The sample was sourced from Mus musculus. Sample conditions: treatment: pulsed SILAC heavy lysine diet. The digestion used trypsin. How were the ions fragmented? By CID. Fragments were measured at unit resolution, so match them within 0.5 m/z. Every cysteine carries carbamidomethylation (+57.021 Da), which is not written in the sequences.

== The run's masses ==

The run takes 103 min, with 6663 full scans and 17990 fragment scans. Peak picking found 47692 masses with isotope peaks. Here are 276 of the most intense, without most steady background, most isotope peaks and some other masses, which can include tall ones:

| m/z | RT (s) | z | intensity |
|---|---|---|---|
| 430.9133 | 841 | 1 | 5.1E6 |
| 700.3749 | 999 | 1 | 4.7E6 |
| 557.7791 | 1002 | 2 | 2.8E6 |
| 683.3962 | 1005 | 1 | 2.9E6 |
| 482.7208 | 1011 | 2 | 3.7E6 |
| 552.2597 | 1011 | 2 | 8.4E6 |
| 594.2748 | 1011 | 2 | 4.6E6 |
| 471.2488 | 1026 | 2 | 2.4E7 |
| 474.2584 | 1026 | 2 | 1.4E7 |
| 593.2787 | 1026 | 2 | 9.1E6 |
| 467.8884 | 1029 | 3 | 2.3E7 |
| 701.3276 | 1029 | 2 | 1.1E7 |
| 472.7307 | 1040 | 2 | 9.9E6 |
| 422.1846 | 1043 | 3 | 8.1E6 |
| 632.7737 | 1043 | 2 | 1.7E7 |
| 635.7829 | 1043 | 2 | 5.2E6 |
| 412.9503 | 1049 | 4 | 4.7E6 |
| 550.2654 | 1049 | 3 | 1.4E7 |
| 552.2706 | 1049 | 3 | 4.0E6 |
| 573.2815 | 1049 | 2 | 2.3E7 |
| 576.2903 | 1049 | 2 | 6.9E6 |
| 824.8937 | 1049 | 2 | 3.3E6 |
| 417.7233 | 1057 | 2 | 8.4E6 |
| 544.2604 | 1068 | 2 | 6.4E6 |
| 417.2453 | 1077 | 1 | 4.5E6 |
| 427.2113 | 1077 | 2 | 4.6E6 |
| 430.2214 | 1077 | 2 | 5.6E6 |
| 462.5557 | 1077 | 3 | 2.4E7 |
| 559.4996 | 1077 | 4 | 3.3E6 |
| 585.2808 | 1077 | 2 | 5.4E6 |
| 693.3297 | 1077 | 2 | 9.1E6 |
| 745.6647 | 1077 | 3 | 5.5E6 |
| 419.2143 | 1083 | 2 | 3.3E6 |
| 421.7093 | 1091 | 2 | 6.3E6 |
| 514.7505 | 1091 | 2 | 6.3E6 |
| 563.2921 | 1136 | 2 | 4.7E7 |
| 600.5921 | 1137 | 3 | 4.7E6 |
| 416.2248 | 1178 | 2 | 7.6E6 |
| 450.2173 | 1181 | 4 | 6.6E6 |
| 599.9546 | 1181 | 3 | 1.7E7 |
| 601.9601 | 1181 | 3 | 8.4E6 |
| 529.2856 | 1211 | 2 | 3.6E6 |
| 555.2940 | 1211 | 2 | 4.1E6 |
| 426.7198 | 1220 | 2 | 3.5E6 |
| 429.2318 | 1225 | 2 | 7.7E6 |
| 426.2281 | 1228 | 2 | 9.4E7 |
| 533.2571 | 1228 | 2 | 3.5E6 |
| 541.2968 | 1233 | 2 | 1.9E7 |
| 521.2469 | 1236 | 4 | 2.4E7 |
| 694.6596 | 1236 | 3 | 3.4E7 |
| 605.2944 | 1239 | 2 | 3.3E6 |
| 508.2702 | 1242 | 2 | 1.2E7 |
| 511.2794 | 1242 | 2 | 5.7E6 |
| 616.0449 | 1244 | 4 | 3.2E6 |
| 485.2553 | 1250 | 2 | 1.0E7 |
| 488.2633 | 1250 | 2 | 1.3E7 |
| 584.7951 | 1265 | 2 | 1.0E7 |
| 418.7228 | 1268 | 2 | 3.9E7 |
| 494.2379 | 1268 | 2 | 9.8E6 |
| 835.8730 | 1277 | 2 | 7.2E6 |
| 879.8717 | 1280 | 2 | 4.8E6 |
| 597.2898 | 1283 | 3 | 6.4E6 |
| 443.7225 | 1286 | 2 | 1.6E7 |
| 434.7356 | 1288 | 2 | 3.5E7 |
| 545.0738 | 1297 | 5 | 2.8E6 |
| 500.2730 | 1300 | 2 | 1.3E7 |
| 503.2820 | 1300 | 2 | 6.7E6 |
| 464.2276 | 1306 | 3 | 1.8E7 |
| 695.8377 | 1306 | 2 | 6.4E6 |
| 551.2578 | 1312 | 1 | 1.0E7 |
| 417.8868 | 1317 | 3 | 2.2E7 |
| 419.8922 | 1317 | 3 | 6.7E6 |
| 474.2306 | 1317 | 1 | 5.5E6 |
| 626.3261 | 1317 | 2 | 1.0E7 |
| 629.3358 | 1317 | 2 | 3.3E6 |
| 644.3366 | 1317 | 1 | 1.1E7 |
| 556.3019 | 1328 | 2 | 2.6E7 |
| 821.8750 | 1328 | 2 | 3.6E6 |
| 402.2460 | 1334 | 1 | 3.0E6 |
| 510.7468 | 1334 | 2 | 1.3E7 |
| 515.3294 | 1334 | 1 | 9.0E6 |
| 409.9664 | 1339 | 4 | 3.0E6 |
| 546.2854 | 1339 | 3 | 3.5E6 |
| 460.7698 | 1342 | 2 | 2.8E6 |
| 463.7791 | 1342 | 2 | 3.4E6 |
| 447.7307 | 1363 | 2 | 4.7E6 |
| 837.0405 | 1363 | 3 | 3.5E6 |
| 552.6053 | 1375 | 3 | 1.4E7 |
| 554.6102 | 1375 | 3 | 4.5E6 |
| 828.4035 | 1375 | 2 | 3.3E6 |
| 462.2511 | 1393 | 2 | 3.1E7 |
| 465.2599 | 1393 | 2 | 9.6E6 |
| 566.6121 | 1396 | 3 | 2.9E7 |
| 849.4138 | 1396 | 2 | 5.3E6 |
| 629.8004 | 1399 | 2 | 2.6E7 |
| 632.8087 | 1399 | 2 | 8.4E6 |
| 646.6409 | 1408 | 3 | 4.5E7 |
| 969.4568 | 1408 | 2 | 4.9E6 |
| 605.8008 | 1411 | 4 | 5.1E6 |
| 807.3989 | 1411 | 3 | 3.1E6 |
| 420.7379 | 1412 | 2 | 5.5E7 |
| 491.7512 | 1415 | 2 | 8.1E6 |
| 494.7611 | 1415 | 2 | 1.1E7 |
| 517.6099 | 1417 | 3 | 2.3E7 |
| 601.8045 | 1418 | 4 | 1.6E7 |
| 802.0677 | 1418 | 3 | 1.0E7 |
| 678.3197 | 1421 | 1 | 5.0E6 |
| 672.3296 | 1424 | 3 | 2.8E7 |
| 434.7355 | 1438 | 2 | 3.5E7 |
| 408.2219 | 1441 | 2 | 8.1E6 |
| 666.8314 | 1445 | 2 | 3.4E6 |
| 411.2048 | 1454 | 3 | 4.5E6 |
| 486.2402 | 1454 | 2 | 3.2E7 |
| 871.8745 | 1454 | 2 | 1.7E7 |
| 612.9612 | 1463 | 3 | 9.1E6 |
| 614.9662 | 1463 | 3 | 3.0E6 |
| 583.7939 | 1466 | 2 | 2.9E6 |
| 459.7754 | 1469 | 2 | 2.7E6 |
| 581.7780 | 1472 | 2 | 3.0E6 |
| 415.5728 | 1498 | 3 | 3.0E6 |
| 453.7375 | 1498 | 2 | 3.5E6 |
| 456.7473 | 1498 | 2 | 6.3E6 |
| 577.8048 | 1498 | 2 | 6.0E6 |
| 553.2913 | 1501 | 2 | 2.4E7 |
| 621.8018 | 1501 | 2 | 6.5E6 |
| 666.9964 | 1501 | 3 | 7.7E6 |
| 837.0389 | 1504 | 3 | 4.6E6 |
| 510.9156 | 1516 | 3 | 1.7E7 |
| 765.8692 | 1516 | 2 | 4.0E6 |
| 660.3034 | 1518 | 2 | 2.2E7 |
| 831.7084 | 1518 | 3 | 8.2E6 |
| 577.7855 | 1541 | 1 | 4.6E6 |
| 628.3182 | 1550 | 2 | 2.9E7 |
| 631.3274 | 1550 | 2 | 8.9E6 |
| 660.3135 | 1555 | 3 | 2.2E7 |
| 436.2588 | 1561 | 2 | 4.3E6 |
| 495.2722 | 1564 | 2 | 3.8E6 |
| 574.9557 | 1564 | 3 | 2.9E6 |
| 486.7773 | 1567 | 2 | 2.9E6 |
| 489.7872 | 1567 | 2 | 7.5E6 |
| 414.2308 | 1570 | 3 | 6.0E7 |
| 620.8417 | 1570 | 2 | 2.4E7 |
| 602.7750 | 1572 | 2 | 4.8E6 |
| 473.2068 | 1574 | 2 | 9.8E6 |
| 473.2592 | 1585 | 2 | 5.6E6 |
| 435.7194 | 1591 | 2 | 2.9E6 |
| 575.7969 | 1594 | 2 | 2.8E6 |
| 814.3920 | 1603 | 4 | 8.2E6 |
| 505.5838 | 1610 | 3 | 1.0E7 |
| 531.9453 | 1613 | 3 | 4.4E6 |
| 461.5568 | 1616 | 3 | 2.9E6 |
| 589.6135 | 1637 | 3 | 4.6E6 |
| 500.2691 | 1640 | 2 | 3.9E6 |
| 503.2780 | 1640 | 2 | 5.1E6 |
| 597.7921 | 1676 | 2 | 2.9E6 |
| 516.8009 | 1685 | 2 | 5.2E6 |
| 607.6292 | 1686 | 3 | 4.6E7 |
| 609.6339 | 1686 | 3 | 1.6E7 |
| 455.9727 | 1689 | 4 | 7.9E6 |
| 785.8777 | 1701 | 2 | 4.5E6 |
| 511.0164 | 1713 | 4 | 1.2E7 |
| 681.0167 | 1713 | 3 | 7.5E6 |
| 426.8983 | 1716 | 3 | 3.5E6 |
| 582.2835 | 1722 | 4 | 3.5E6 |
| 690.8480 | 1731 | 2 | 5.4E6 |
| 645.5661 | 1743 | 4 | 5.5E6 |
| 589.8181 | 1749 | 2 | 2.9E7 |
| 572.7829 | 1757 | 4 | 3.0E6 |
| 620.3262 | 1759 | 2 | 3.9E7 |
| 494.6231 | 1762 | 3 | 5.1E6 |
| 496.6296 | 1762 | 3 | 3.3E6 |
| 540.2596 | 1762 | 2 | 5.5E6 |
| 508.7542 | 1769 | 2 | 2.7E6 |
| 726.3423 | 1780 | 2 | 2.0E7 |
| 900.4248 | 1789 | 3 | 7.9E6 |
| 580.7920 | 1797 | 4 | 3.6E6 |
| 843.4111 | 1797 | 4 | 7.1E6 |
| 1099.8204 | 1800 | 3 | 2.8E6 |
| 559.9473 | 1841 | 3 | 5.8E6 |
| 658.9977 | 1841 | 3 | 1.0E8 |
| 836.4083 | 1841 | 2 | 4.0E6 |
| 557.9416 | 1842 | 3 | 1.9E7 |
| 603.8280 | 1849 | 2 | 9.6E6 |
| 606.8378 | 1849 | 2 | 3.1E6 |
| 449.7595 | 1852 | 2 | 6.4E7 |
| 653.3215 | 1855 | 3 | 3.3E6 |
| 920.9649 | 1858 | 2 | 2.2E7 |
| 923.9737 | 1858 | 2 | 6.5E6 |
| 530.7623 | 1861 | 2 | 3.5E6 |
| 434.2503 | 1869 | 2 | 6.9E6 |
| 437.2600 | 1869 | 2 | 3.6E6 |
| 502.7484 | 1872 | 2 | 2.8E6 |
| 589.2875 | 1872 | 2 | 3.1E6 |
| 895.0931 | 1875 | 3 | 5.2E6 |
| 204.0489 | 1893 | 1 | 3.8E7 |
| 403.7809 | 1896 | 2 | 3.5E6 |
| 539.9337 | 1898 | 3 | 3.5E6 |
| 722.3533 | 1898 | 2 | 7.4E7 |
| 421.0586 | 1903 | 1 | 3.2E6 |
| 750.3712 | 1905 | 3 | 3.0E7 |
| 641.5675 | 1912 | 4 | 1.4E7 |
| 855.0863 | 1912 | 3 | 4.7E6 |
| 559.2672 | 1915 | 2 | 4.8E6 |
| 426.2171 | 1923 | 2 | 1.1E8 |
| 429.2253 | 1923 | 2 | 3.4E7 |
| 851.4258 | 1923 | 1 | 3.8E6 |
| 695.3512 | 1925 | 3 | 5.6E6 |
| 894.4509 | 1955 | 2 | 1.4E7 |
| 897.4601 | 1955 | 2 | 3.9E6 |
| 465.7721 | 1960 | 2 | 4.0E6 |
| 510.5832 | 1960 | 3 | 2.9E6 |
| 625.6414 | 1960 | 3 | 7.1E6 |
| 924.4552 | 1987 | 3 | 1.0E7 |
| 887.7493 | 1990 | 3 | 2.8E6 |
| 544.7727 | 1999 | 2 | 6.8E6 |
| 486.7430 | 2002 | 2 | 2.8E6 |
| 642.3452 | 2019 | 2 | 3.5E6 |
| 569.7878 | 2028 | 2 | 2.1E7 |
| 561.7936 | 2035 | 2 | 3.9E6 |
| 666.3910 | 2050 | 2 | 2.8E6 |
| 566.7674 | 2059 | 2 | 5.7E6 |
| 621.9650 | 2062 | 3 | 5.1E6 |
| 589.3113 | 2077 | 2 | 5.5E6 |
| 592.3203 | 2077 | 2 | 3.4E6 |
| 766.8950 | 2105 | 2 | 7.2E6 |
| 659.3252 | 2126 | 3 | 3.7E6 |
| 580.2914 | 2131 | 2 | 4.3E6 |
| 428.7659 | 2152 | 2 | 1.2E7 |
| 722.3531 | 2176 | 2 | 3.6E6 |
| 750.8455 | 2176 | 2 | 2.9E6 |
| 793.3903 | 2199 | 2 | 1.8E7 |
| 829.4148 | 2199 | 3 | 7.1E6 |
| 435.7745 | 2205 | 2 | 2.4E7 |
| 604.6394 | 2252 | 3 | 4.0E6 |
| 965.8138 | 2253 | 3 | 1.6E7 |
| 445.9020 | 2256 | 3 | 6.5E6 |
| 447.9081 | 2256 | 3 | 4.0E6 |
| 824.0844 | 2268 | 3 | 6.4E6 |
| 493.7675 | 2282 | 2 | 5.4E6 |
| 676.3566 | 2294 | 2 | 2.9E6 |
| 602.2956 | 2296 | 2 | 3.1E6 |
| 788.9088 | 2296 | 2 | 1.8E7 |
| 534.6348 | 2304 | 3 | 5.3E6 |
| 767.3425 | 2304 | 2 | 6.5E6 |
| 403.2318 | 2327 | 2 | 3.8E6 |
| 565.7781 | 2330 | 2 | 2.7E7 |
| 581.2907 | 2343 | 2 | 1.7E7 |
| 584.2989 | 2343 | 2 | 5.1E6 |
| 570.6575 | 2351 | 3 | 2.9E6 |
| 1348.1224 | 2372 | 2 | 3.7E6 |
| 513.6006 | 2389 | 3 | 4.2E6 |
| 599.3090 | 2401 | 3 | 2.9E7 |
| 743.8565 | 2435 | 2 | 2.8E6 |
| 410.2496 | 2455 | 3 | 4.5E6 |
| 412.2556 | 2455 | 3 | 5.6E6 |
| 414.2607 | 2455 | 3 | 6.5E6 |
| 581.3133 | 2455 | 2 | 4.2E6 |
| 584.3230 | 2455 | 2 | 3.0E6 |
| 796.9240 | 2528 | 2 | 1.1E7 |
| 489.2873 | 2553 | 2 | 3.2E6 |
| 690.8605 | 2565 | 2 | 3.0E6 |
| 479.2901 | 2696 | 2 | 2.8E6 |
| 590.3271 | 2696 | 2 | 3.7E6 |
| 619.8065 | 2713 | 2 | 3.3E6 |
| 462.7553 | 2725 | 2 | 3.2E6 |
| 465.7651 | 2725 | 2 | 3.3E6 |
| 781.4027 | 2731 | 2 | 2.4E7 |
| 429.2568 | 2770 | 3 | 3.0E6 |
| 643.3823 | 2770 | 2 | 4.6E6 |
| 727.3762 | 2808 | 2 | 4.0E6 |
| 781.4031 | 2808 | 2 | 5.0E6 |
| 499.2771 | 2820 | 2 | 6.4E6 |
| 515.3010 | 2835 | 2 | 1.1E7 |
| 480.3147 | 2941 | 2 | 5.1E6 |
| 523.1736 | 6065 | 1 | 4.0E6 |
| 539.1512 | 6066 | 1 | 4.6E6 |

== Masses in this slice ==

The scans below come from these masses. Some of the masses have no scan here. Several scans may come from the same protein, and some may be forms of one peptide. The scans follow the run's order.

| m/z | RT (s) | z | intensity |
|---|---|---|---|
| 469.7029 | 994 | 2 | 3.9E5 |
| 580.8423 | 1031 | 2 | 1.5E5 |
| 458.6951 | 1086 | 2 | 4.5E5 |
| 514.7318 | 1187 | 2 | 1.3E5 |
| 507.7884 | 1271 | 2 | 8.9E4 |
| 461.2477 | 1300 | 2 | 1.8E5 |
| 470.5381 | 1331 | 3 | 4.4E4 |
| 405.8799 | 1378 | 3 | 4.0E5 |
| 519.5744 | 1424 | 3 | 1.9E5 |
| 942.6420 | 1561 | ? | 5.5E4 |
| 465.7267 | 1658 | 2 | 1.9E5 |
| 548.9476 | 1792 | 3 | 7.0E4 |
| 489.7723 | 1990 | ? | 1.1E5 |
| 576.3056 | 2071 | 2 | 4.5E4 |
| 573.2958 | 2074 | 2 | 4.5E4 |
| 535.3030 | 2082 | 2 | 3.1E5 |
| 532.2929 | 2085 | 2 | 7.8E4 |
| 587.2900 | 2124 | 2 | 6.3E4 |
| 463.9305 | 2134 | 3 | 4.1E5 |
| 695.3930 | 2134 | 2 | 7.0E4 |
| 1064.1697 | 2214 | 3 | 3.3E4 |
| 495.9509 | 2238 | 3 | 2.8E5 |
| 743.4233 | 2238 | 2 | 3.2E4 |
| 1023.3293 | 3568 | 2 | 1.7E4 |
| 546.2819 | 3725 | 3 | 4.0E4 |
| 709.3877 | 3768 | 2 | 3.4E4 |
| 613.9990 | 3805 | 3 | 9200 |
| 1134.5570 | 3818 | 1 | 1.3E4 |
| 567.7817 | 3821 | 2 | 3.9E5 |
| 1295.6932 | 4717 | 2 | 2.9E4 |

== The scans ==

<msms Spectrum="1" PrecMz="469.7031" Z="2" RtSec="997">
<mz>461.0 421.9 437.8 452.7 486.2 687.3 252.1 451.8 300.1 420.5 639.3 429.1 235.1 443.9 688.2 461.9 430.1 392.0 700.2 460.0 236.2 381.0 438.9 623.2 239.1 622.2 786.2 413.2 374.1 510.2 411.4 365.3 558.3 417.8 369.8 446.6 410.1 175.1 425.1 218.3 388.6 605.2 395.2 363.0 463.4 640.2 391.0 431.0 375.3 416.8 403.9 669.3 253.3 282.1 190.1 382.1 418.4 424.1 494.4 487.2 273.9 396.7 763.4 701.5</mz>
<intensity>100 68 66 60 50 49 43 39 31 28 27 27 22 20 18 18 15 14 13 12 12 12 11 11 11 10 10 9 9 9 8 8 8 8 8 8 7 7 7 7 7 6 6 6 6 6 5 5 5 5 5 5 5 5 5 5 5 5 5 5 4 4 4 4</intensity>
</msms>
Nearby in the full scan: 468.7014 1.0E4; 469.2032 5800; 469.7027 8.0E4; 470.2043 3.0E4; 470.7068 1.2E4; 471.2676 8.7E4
Top hit: NHEEEM(+15.99)K(+6.02)
ID confidence: 99%
What each peak is: 235.1 (b2-NH3); 252.1 (b2); 282.1 (y2-H2O); 300.1 (y2); 363.0 (b3-H2O); 381.0 (b3); 429.1 (y3); 461.0 (parent-H2O++); 510.2 (b4); 558.3 (y4); 622.2 (b5-NH3); 639.3 (b5); 640.2 (b5 M+1); 669.3 (y5-H2O); 687.3 (y5); 688.2 (y5 M+1); 786.2 (b6)

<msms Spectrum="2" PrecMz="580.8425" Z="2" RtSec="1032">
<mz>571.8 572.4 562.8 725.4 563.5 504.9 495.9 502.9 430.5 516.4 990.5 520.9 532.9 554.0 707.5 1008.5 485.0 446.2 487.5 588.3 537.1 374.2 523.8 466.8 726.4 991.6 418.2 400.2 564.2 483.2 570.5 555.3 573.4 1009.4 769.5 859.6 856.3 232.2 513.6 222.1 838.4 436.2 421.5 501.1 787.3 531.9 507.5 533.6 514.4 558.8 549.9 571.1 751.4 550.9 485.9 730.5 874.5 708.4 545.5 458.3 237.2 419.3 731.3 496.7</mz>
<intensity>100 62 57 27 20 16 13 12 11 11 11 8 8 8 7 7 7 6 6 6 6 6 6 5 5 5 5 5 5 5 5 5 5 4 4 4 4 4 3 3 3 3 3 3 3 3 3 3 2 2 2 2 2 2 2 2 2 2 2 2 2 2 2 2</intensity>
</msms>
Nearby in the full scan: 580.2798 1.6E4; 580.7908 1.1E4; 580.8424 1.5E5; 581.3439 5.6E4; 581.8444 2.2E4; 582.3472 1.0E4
Top hit: EGDK(+6.02)HTLSK(+6.02)K(+6.02)
ID confidence: 99%
What each peak is: 374.2 (y3); 418.2 (b4-H2O); 419.3 (b4-H2O M+1); 430.5 (y7++); 436.2 (b4); 495.9 (b9-H2O++); 504.9 (b9++); 516.4 (y9++); 571.8 (parent-H2O++); 588.3 (y5); 707.5 (y6-H2O); 725.4 (y6); 726.4 (y6 M+1); 787.3 (b7); 856.3 (b8-H2O); 859.6 (y7); 874.5 (b8); 990.5 (b9-H2O); 1008.5 (b9); 1009.4 (b9 M+1)

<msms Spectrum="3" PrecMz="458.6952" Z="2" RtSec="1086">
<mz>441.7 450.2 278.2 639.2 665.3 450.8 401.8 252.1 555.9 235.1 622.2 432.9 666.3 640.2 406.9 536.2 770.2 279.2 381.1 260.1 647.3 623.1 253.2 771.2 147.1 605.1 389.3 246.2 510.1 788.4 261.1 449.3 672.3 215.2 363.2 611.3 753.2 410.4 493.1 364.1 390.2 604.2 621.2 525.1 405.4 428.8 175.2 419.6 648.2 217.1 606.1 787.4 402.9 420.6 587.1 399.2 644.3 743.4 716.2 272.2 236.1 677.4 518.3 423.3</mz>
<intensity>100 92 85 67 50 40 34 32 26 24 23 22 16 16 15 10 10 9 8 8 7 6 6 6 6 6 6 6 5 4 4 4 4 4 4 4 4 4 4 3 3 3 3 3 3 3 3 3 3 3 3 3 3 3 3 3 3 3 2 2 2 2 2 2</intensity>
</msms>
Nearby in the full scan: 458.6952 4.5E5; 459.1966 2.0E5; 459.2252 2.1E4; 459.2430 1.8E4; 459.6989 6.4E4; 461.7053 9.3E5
Against scan 1, this peptide measures about 22.02 Da lighter. Recurring here: that scan's b2, b3, b4 and b5. Shifted by that mass: that scan's y2 to 278.2, y4 to 536.2, y5 to 665.3.
Top hit: NHEEEMK
ID confidence: 99%
What each peak is: 147.1 (y1); 235.1 (b2-NH3); 252.1 (b2); 260.1 (y2-H2O); 278.2 (y2); 381.1 (b3); 401.8 (y6++); 493.1 (b4-NH3); 510.1 (b4); 518.3 (y4-H2O); 536.2 (y4); 611.3 (a5); 621.2 (b5-H2O); 622.2 (b5-NH3); 623.1 (b5-NH3 M+1); 639.2 (b5); 640.2 (b5 M+1); 647.3 (y5-H2O); 665.3 (y5); 666.3 (y5 M+1); 753.2 (b6-NH3); 770.2 (b6); 771.2 (b6 M+1)

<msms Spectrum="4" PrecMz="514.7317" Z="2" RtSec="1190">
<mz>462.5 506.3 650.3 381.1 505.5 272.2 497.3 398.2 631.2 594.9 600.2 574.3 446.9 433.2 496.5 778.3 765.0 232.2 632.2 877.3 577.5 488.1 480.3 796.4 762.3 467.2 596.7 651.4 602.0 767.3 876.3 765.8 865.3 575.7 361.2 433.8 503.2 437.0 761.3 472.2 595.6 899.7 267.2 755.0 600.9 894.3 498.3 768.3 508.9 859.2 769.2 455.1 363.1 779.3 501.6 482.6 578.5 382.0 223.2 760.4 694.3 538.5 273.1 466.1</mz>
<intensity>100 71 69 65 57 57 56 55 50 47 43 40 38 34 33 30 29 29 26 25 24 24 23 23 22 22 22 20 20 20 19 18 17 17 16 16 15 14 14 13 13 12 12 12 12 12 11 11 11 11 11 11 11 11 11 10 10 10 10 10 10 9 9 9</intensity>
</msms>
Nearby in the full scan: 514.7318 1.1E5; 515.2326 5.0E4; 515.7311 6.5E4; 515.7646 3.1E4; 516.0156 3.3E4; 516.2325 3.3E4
Top hit: YSQHDMNK(+6.02)
ID confidence: 99%
What each peak is: 267.2 (y2); 361.2 (b3-H2O); 398.2 (y3); 433.2 (y7++); 505.5 (parent-H2O++); 631.2 (b5); 632.2 (b5 M+1); 650.3 (y5); 651.4 (y5 M+1); 761.3 (y6-NH3); 762.3 (b6); 778.3 (y6); 779.3 (y6 M+1); 865.3 (y7); 876.3 (b7)

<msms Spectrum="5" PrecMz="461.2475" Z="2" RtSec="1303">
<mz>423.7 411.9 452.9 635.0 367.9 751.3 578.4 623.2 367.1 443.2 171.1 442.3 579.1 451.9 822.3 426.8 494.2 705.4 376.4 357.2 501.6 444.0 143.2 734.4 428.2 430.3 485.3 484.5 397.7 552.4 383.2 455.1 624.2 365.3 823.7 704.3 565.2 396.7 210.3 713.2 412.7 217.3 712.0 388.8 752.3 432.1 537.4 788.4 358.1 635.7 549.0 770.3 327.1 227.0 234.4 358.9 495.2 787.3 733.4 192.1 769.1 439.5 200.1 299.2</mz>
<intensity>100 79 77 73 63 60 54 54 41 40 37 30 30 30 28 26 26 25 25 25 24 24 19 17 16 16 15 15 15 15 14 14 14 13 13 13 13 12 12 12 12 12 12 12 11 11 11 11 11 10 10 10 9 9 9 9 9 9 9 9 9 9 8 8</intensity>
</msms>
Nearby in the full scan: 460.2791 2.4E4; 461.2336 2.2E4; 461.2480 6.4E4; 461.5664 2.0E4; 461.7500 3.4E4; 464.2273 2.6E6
Top hit: VAQEHFGK(+6.02)
ID confidence: 99%
What each peak is: 171.1 (b2); 192.1 (y2-H2O); 299.2 (b3); 357.2 (y3); 411.9 (y7++); 428.2 (b4); 451.9 (parent-H2O++); 494.2 (y4); 495.2 (y4 M+1); 565.2 (b5); 623.2 (y5); 624.2 (y5 M+1); 751.3 (y6); 822.3 (y7)

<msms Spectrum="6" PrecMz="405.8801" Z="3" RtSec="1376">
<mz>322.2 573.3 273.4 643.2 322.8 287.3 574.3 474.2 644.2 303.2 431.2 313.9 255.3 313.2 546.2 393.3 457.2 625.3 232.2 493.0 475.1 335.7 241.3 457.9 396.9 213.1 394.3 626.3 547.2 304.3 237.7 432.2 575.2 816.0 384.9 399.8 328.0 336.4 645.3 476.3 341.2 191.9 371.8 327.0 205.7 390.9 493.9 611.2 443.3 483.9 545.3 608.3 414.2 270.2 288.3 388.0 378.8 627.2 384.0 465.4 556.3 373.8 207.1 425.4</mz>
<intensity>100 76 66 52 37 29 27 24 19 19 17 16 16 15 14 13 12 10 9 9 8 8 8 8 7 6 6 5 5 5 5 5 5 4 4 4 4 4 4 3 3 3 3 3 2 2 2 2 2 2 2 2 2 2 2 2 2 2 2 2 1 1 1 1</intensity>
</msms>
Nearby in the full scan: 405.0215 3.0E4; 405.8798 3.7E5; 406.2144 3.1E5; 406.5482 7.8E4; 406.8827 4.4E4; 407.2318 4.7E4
Top hit: IRGM(+15.99)VPDQAGR
ID confidence: 99%
What each peak is: 232.2 (y2); 237.7 (b4++); 273.4 (y5++); 287.3 (b5++); 303.2 (y3); 313.2 (y6-H2O++); 322.2 (y6++); 335.7 (b6++); 371.8 (y7++); 393.3 (b7++); 431.2 (y4); 432.2 (y4 M+1); 457.2 (b8++ or b4-NH3); 474.2 (b4); 475.1 (b4 M+1); 493.0 (b9++); 546.2 (y5); 547.2 (y5 M+1); 573.3 (b5); 574.3 (b5 M+1); 625.3 (y6-H2O); 643.2 (y6); 644.2 (y6 M+1)

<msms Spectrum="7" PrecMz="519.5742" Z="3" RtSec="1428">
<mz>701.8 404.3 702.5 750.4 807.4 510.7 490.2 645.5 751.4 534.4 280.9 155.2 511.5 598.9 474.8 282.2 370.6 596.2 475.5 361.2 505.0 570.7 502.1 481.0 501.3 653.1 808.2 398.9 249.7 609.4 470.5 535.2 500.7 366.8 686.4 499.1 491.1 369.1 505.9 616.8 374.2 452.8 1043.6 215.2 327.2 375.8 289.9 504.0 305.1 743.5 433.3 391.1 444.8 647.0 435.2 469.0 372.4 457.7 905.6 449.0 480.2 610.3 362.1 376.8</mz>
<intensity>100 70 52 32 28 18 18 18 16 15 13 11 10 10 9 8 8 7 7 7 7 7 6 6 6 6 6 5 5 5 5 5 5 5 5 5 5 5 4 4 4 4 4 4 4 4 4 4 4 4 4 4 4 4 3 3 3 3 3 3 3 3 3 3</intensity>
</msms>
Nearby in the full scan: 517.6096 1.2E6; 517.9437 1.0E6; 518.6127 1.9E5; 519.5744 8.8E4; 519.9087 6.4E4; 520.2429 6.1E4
Top hit: CISEIFGTMLDDR
ID confidence: 35%
What each peak is: 361.2 (b3); 404.3 (y7++ or b7++); 490.2 (b4); 491.1 (b4 M+1); 534.4 (y9++); 598.9 (y10++); 750.4 (y6 or b6); 807.4 (y7 or b7)

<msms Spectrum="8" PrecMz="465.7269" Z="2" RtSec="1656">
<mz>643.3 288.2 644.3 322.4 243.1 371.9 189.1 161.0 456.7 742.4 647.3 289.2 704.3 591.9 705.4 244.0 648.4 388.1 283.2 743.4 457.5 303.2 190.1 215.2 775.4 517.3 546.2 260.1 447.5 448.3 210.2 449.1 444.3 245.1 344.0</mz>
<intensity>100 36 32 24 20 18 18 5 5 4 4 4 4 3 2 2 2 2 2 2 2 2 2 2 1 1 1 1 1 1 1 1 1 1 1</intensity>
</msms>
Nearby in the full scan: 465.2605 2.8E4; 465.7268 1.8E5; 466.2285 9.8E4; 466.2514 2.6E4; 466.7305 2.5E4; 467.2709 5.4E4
Against scan 6, the neutral mass is about 285.18 Da lighter. Shared peaks include scan 6's y3, y6, y6++ and y7++. Moved by the same mass: scan 6's b4 to 189.1 (b2 here), b5 to 288.2 (b3 here).
Top hit: GMVPDQAGR
ID confidence: 98%
What each peak is: 161.0 (a2); 189.1 (b2); 288.2 (b3); 303.2 (y3); 322.4 (y6++); 371.9 (y7++); 456.7 (parent-H2O++); 643.3 (y6); 644.3 (y6 M+1); 742.4 (y7); 743.4 (y7 M+1)

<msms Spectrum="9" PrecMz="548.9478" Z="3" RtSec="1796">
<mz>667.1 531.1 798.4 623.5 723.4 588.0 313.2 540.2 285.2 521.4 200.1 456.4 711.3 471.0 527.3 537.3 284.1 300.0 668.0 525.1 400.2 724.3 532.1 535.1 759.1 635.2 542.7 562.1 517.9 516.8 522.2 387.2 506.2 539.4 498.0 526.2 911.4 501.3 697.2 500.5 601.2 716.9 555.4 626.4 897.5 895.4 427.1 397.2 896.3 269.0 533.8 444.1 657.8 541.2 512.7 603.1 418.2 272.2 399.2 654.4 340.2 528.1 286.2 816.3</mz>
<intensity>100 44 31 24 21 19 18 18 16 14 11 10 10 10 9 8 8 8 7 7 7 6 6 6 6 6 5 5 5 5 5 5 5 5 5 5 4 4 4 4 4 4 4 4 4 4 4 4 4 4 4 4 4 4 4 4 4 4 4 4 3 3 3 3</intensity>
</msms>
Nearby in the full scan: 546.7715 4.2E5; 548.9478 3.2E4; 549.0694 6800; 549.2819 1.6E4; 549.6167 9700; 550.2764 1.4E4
Top hit: AGAISASGPELEGAGHSK(+6.02)
ID confidence: 90%
What each peak is: 200.1 (b3); 285.2 (a4); 313.2 (b4); 400.2 (b5); 471.0 (b6); 540.2 (b7-H2O); 541.2 (b7-H2O M+1); 588.0 (y12++); 623.5 (y13++); 667.1 (y14++); 723.4 (y15++)

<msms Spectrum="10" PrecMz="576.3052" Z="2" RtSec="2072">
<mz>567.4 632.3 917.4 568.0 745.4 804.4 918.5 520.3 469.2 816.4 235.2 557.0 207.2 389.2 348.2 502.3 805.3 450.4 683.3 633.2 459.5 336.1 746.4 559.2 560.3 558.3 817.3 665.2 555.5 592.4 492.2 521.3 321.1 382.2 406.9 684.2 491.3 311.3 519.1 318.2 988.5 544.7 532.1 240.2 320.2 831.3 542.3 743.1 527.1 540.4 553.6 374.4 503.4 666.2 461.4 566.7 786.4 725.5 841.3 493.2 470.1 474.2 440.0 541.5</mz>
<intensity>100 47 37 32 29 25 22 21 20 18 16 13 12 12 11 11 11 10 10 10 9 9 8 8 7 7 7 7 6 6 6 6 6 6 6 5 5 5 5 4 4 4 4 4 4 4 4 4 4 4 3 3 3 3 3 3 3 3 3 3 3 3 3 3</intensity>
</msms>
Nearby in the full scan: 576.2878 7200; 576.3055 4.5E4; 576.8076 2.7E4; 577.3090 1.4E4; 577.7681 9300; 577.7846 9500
Top hit: YATALYSAASK(+6.02)
ID confidence: 99%
What each peak is: 207.2 (a2); 235.2 (b2 or y5++); 240.2 (y2); 311.3 (y3); 318.2 (b3-H2O); 336.1 (b3); 382.2 (y4); 389.2 (b4-H2O); 450.4 (y9-H2O++); 459.5 (y9++); 469.2 (y5); 470.1 (y5 M+1); 492.2 (a5); 502.3 (b5-H2O); 503.4 (b5-H2O M+1); 520.3 (b5); 521.3 (b5 M+1); 567.4 (parent-H2O++); 632.3 (y6); 633.2 (y6 M+1); 665.2 (b6-H2O); 666.2 (b6-H2O M+1); 683.3 (b6); 684.2 (b6 M+1); 745.4 (y7); 746.4 (y7 M+1); 816.4 (y8); 817.3 (y8 M+1); 841.3 (b8); 917.4 (y9); 918.5 (y9 M+1); 988.5 (y10)

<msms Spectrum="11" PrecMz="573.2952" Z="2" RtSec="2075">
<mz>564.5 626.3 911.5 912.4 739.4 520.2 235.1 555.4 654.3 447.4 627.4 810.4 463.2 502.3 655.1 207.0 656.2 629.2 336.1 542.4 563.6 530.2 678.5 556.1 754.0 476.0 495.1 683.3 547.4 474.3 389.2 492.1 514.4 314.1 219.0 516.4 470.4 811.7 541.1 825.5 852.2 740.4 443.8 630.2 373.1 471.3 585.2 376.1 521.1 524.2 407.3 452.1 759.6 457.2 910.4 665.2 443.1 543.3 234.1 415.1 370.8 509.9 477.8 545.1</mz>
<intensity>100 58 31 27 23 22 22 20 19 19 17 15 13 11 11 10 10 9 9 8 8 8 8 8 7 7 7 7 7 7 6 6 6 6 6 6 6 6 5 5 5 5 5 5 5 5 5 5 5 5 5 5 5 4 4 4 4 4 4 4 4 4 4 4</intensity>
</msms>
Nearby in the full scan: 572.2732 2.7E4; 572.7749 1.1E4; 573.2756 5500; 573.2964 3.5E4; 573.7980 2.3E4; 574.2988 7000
Against scan 10, this peptide measures about 6.02 Da lighter. Shared peaks include scan 10's b3, b5 and b6. Shifted by that mass: scan 10's y2 to 234.1, y5 to 463.2, y6 to 626.3, y7 to 739.4, y8 to 810.4.
Top hit: YATALYSAASK
ID confidence: 99%
What each peak is: 207.0 (a2); 234.1 (y2); 235.1 (b2); 336.1 (b3); 389.2 (b4-H2O); 447.4 (y9-H2O++); 463.2 (y5); 502.3 (b5-H2O); 520.2 (b5); 521.1 (b5 M+1); 564.5 (parent-H2O++); 626.3 (y6); 627.4 (y6 M+1); 683.3 (b6); 739.4 (y7); 740.4 (y7 M+1); 810.4 (y8); 911.5 (y9); 912.4 (b9)

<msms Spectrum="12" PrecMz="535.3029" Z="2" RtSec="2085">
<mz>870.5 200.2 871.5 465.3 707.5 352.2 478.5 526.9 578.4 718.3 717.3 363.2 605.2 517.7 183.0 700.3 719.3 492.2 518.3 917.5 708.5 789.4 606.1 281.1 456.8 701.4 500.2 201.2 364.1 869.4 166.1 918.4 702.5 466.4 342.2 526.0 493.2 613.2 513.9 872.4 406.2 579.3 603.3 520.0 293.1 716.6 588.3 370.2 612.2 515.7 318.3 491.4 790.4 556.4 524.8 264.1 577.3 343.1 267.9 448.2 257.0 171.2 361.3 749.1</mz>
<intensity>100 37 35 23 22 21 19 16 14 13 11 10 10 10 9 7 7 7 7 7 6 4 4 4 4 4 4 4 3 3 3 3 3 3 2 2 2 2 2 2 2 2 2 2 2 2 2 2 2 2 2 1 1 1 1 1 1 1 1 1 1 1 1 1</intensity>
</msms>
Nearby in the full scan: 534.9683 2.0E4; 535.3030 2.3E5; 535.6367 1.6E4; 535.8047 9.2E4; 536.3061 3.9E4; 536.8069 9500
Top hit: AQYELIAQK(+6.02)
ID confidence: 50%
Runners-up: AQYEIIAQK(+6.02), 50%
What each peak is, assuming the first: 183.0 (b2-NH3); 200.2 (b2); 281.1 (y2); 352.2 (y3); 363.2 (b3); 364.1 (b3 M+1); 465.3 (y4); 466.4 (y4 M+1); 492.2 (b4); 493.2 (b4 M+1); 578.4 (y5); 579.3 (y5 M+1); 605.2 (b5); 606.1 (b5 M+1); 700.3 (b6-H2O); 707.5 (y6); 708.5 (y6 M+1); 718.3 (b6); 719.3 (b6 M+1); 789.4 (b7); 790.4 (b7 M+1); 870.5 (y7); 871.5 (y7 M+1); 917.5 (b8); 918.4 (b8 M+1)

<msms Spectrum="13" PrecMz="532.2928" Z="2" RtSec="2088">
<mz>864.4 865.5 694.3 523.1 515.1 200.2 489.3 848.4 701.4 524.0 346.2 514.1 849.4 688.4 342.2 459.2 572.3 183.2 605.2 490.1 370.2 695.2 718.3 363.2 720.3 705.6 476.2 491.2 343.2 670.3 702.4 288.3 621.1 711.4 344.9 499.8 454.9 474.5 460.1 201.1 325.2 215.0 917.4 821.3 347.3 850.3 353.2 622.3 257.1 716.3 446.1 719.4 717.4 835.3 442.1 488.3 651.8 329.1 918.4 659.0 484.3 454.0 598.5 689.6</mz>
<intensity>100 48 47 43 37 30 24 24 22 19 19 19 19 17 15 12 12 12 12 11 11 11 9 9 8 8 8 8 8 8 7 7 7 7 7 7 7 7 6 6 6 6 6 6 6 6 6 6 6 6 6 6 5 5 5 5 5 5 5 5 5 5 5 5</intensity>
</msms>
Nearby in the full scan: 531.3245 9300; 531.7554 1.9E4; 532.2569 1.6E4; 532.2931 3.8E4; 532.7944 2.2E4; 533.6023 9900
Top hit: AQYELIAQK
ID confidence: 50%
Runners-up: AQYEIIAQK, 50%
What each peak is, assuming the first: 200.2 (b2); 257.1 (y2-H2O); 329.1 (y3-NH3); 342.2 (y6-H2O++); 346.2 (y3); 363.2 (b3); 459.2 (y4); 523.1 (parent-H2O++); 572.3 (y5); 605.2 (b5); 701.4 (y6); 702.4 (y6 M+1); 718.3 (b6); 864.4 (y7); 865.5 (y7 M+1); 917.4 (b8)

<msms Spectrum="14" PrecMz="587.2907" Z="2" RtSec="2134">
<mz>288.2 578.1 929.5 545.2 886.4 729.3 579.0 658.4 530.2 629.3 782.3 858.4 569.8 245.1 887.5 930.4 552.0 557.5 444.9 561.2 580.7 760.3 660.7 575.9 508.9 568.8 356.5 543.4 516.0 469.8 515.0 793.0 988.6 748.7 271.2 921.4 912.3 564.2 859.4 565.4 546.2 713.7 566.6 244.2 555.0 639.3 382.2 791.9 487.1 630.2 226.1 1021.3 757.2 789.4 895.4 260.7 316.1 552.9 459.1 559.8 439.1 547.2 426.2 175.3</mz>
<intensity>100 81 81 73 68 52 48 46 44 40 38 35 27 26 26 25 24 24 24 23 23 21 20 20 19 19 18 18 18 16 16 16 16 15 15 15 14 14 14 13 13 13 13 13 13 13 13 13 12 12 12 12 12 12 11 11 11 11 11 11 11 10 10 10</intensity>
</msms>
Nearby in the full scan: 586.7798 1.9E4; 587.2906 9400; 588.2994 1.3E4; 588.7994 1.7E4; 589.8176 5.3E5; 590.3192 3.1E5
Top hit: DEAEALYQTK(+6.02)
ID confidence: 99%
What each peak is: 245.1 (b2); 288.2 (a3); 316.1 (b3); 382.2 (y3); 444.9 (b4); 516.0 (b5); 530.2 (y9++); 545.2 (y4); 546.2 (y4 M+1); 578.1 (parent-H2O++); 629.3 (b6); 630.2 (b6 M+1); 658.4 (y5); 729.3 (y6); 858.4 (y7); 859.4 (y7 M+1); 929.5 (y8); 930.4 (y8 M+1); 1021.3 (b9)

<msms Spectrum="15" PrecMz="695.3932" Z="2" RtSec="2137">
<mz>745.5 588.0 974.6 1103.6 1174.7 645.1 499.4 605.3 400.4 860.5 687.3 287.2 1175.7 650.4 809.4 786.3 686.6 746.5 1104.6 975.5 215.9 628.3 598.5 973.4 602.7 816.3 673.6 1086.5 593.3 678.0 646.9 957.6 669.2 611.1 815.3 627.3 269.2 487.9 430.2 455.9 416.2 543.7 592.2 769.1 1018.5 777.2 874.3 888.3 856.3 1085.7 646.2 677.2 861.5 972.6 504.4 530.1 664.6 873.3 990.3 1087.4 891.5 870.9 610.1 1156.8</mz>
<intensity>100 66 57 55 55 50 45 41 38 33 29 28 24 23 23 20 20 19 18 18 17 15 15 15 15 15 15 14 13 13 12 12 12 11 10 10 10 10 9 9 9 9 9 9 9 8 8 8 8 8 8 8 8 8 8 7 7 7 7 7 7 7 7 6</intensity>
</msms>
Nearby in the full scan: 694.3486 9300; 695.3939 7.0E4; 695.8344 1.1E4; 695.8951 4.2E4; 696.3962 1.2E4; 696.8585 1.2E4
Top hit: TNAENDFVVLK(+6.02)K(+6.02)
ID confidence: 99%
What each peak is: 269.2 (y2-H2O); 287.2 (y2); 400.4 (y3); 416.2 (b4); 487.9 (y8++); 499.4 (y4); 530.1 (b5); 588.0 (y10++); 598.5 (y5); 628.3 (b6-NH3); 645.1 (y11++ or b6); 686.6 (parent-H2O++); 745.5 (y6); 746.5 (y6 M+1); 860.5 (y7); 861.5 (y7 M+1); 873.3 (b8-H2O); 874.3 (b8-NH3); 891.5 (b8); 957.6 (y8-NH3); 972.6 (b9-H2O); 973.4 (b9-NH3); 974.6 (y8); 975.5 (y8 M+1); 990.3 (b9); 1086.5 (b10-NH3); 1087.4 (b10-NH3 M+1); 1103.6 (y9); 1104.6 (y9 M+1); 1156.8 (y10-H2O); 1174.7 (y10); 1175.7 (y10 M+1)

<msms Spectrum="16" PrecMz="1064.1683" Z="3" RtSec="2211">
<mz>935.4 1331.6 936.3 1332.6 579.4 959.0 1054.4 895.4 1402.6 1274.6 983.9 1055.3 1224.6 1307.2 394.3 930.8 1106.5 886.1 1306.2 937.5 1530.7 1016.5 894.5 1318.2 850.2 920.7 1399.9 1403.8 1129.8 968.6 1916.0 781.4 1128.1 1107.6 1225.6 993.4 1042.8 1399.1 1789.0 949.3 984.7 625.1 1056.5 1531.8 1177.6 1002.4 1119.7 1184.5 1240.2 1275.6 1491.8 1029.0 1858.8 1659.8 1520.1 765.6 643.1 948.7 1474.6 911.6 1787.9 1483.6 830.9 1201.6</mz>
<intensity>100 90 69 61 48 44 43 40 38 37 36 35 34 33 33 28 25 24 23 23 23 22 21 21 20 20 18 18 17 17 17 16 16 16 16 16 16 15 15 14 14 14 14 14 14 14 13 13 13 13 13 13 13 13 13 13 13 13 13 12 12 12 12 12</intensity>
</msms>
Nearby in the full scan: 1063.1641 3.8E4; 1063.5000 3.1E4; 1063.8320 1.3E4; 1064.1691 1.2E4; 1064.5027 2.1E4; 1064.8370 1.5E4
Top hit: no peptide assigned

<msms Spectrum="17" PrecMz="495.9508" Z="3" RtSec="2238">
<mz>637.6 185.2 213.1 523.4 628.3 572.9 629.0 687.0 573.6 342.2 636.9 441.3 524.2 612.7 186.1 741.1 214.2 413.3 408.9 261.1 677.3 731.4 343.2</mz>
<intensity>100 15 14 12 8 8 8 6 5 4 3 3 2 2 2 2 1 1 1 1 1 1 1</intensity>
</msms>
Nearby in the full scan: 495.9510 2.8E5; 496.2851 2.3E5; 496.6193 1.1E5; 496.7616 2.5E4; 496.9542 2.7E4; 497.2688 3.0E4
Top hit: LVEVGGDVQLHSVK(+6.02)
ID confidence: 90%
What each peak is: 185.2 (a2); 213.1 (b2); 342.2 (b3); 441.3 (b4); 523.4 (y10++); 572.9 (y11++); 628.3 (y12-H2O++); 637.6 (y12++); 687.0 (y13++)

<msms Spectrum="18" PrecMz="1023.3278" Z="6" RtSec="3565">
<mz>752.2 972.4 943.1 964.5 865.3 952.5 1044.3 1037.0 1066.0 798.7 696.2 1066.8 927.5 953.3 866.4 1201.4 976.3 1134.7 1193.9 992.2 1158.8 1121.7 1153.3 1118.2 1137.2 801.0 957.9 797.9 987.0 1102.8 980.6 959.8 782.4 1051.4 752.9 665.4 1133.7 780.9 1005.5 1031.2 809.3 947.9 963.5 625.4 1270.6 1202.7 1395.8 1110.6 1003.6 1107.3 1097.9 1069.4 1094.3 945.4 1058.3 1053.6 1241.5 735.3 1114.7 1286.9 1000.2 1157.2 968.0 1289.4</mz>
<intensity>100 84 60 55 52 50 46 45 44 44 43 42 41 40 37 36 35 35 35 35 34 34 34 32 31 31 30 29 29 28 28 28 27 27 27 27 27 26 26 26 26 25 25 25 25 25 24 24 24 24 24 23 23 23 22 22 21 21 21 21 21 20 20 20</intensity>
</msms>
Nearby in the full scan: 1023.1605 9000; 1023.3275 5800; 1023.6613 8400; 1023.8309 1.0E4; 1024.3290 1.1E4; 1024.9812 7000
Top hit: unknown

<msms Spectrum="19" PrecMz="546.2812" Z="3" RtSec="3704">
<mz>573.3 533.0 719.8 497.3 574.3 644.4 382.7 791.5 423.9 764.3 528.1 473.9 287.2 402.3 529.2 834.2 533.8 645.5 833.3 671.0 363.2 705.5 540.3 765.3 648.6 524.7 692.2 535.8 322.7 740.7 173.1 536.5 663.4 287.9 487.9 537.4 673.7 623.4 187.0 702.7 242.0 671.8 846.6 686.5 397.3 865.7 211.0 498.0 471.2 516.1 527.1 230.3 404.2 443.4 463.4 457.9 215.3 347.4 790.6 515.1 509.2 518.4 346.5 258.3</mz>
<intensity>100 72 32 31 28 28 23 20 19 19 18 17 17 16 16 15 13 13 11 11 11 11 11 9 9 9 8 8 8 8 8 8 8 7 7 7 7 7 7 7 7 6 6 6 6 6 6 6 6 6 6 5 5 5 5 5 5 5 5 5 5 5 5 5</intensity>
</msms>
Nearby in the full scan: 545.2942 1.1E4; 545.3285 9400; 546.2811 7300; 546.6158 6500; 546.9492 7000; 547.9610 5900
Top hit: not identified

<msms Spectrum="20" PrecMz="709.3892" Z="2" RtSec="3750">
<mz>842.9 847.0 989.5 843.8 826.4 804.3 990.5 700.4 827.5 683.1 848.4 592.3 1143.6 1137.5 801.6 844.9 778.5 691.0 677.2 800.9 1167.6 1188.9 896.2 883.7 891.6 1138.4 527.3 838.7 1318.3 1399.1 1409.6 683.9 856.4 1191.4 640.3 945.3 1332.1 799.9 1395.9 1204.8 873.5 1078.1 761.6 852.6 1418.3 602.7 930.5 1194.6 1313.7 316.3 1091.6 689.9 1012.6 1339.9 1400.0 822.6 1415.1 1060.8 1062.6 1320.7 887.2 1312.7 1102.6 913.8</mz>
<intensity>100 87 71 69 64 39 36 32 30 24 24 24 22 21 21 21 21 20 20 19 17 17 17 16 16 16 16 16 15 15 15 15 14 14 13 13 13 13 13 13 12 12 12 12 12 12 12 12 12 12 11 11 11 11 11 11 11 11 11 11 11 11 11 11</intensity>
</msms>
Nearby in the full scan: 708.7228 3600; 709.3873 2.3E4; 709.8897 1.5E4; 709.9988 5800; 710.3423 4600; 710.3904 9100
Top hit: VDTLYGEINFLK(+6.02)
ID confidence: 99%
What each peak is: 316.3 (b3); 527.3 (y4); 592.3 (b5); 640.3 (y5); 700.4 (parent-H2O++); 778.5 (b7); 826.4 (y7); 827.5 (y7 M+1); 873.5 (b8-H2O); 891.6 (b8); 989.5 (y8); 990.5 (y8 M+1); 1102.6 (y9)

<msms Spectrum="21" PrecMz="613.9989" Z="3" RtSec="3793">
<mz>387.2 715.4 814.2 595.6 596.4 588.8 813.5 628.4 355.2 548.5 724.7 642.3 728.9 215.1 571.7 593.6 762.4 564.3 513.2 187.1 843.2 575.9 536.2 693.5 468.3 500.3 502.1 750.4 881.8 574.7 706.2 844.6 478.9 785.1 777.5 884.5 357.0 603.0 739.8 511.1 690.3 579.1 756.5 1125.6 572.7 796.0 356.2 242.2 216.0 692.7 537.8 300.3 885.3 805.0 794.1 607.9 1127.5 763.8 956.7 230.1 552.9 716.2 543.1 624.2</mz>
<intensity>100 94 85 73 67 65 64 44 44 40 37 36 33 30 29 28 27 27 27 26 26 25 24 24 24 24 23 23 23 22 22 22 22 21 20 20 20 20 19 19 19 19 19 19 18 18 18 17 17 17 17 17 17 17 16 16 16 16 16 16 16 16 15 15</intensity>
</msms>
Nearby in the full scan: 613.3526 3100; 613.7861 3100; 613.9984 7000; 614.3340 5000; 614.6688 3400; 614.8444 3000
Top hit: TLQGLEIELQSQLSM(+15.99)K(+6.02)
ID confidence: 80%
Runners-up: TIQGLEIELQSQLSM(+15.99)K(+6.02), 20%
What each peak is, assuming the first: 187.1 (a2); 215.1 (b2); 387.2 (y3); 478.9 (y8++); 500.3 (y4); 513.2 (b5); 624.2 (b6-H2O); 628.4 (y5); 642.3 (b6); 715.4 (y6); 813.5 (y14++); 843.2 (y7); 844.6 (b15++); 884.5 (b8); 1125.6 (b10)

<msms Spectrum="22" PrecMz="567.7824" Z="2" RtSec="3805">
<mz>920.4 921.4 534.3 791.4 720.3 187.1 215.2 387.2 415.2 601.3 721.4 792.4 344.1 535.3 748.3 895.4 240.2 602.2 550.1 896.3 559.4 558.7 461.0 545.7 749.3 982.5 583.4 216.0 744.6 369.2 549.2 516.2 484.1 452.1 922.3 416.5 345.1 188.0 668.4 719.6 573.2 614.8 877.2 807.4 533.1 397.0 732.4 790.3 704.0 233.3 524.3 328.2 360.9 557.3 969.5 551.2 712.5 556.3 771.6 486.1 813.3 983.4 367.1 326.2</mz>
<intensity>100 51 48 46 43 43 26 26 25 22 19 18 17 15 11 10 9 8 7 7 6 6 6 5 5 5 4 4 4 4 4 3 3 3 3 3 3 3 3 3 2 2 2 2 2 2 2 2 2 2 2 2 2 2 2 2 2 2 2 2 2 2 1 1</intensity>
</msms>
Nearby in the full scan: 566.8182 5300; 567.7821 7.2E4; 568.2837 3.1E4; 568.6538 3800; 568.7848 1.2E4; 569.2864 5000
Top hit: DVEAWFFSK(+6.02)
ID confidence: 99%
What each peak is: 187.1 (a2); 215.2 (b2); 240.2 (y2); 344.1 (b3); 369.2 (y3-H2O); 387.2 (y3); 415.2 (b4); 534.3 (y4); 535.3 (y4 M+1); 601.3 (b5); 602.2 (b5 M+1); 720.3 (y5); 721.4 (y5 M+1); 748.3 (b6); 749.3 (b6 M+1); 791.4 (y6); 792.4 (y6 M+1); 895.4 (b7); 896.3 (b7 M+1); 920.4 (y7); 921.4 (y7 M+1); 982.5 (b8); 983.4 (b8 M+1)

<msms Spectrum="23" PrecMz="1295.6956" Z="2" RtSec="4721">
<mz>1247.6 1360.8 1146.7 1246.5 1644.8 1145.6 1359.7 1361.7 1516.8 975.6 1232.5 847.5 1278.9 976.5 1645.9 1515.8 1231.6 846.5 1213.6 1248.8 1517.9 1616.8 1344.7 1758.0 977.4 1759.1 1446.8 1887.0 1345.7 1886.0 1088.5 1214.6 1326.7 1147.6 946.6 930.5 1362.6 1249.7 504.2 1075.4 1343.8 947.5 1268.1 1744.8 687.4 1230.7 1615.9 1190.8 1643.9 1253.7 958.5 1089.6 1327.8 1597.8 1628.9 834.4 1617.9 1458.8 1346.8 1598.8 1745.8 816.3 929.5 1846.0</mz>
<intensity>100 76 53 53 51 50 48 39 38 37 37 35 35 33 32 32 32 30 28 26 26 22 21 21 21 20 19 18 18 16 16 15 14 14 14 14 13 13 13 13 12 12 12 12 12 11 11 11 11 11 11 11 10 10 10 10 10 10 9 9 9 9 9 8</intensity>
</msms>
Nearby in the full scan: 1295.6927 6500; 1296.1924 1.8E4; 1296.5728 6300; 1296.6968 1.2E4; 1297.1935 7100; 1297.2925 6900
Top hit: YATQLQQIQ(+0.98)GVITGLETQLSELR
ID confidence: 75%
Runners-up: YATQLQQ(+0.98)IQGVITGLETQLSELR, 20%
What each peak is, assuming the first: 504.2 (y4); 687.4 (b6-H2O); 816.3 (b7-NH3); 846.5 (y7); 929.5 (b8-NH3); 946.6 (b8); 958.5 (y8-NH3); 975.6 (y8); 1075.4 (b9); 1088.5 (y9); 1089.6 (y9 M+1); 1145.6 (y10); 1213.6 (b11-H2O); 1231.6 (b11); 1246.5 (y11); 1326.7 (b12-H2O); 1327.8 (b12-H2O M+1); 1344.7 (b12); 1345.7 (b12 M+1); 1359.7 (y12); 1458.8 (y13); 1515.8 (y14); 1516.8 (y14 M+1); 1597.8 (b15-H2O); 1615.9 (b15); 1644.8 (y15); 1645.9 (y15 M+1); 1744.8 (b16); 1745.8 (b16 M+1); 1758.0 (y16); 1759.1 (y16 M+1); 1846.0 (b17); 1886.0 (y17); 1887.0 (y17 M+1)

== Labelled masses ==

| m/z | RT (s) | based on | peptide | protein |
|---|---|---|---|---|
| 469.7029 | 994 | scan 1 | NHEEEM(+15.99)K(+6.02) | Krt15 (or a close relative) |
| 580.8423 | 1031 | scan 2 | EGDK(+6.02)HTLSK(+6.02)K(+6.02) | S100a6 |
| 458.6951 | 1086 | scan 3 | NHEEEMK | Krt15 (or a close relative) |
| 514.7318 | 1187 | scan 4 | YSQHDMNK(+6.02) | Anxa1 |
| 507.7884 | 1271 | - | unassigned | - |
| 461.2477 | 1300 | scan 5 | VAQEHFGK(+6.02) | Tf (or a close relative) |
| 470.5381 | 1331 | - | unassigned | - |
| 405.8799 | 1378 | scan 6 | IRGM(+15.99)VPDQAGR | Lgals7 |
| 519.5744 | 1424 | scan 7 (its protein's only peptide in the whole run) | CISEIFGTMLDDR (only a guess) | Adamts20, if the peptide is right (rests on one peptide) |
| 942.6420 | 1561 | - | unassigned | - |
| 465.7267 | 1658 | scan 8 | GMVPDQAGR | Lgals7 |
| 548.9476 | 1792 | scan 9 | AGAISASGPELEGAGHSK(+6.02) | Ahnak |
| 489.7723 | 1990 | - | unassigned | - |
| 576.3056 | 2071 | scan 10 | YATALYSAASK(+6.02) | Atp5po |
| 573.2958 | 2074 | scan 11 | YATALYSAASK | Atp5po |
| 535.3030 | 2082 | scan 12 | AQYELIAQK(+6.02) (I or L uncertain) | Krt77 (or a close relative) |
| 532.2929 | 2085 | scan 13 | AQYELIAQK (I or L uncertain) | Krt77 (or a close relative) |
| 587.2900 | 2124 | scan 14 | DEAEALYQTK(+6.02) | Krt77 (or a close relative) |
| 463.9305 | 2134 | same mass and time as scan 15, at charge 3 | TNAENDFVVLK(+6.02)K(+6.02) | Krt77 (or a close relative) |
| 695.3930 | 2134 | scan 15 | TNAENDFVVLK(+6.02)K(+6.02) | Krt77 (or a close relative) |
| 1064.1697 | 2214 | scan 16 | unassigned | - |
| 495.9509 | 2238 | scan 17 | LVEVGGDVQLHSVK(+6.02) | Lgals7 |
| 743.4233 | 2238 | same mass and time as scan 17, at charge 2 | LVEVGGDVQLHSVK(+6.02) | Lgals7 |
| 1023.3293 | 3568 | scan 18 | unassigned | - |
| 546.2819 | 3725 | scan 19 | unassigned | - |
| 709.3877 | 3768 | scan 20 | VDTLYGEINFLK(+6.02) | Krt77 (or a close relative) |
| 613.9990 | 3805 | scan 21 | TLQGLEIELQSQLSM(+15.99)K(+6.02) (I or L uncertain) | Krt15 (or a close relative) |
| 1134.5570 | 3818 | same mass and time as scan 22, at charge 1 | DVEAWFFSK(+6.02) | Krt15 (or a close relative) |
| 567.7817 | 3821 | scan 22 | DVEAWFFSK(+6.02) | Krt15 (or a close relative) |
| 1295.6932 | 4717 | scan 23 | YATQLQQIQ(+0.98)GVITGLETQLSELR (site uncertain) | Krt15 (or a close relative) |

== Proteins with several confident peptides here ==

- Scans 1, 3, 21, 22 and 23: 4 peptides of Keratin, type I cytoskeletal 15 (Krt15, Q61414). These scans cover residues 236-242, 285-293, 321-336 and 350-372 of its 452 residues. 2 of the peptides could also come from a close relative.
- Scans 6, 8 and 17: 3 peptides of Galectin (Lgals7, Q9CRB1). These scans cover residues 22-32 and 121-134 of its 136 residues.
- Scans 12, 13, 14, 15 and 20: 4 peptides of Keratin, type II cytoskeletal 1b (Krt77, Q6IFZ6). These scans cover residues 265-276, 292-303, 343-351 and 354-363 of its 572 residues. 1 of the peptides could also come from a close relative.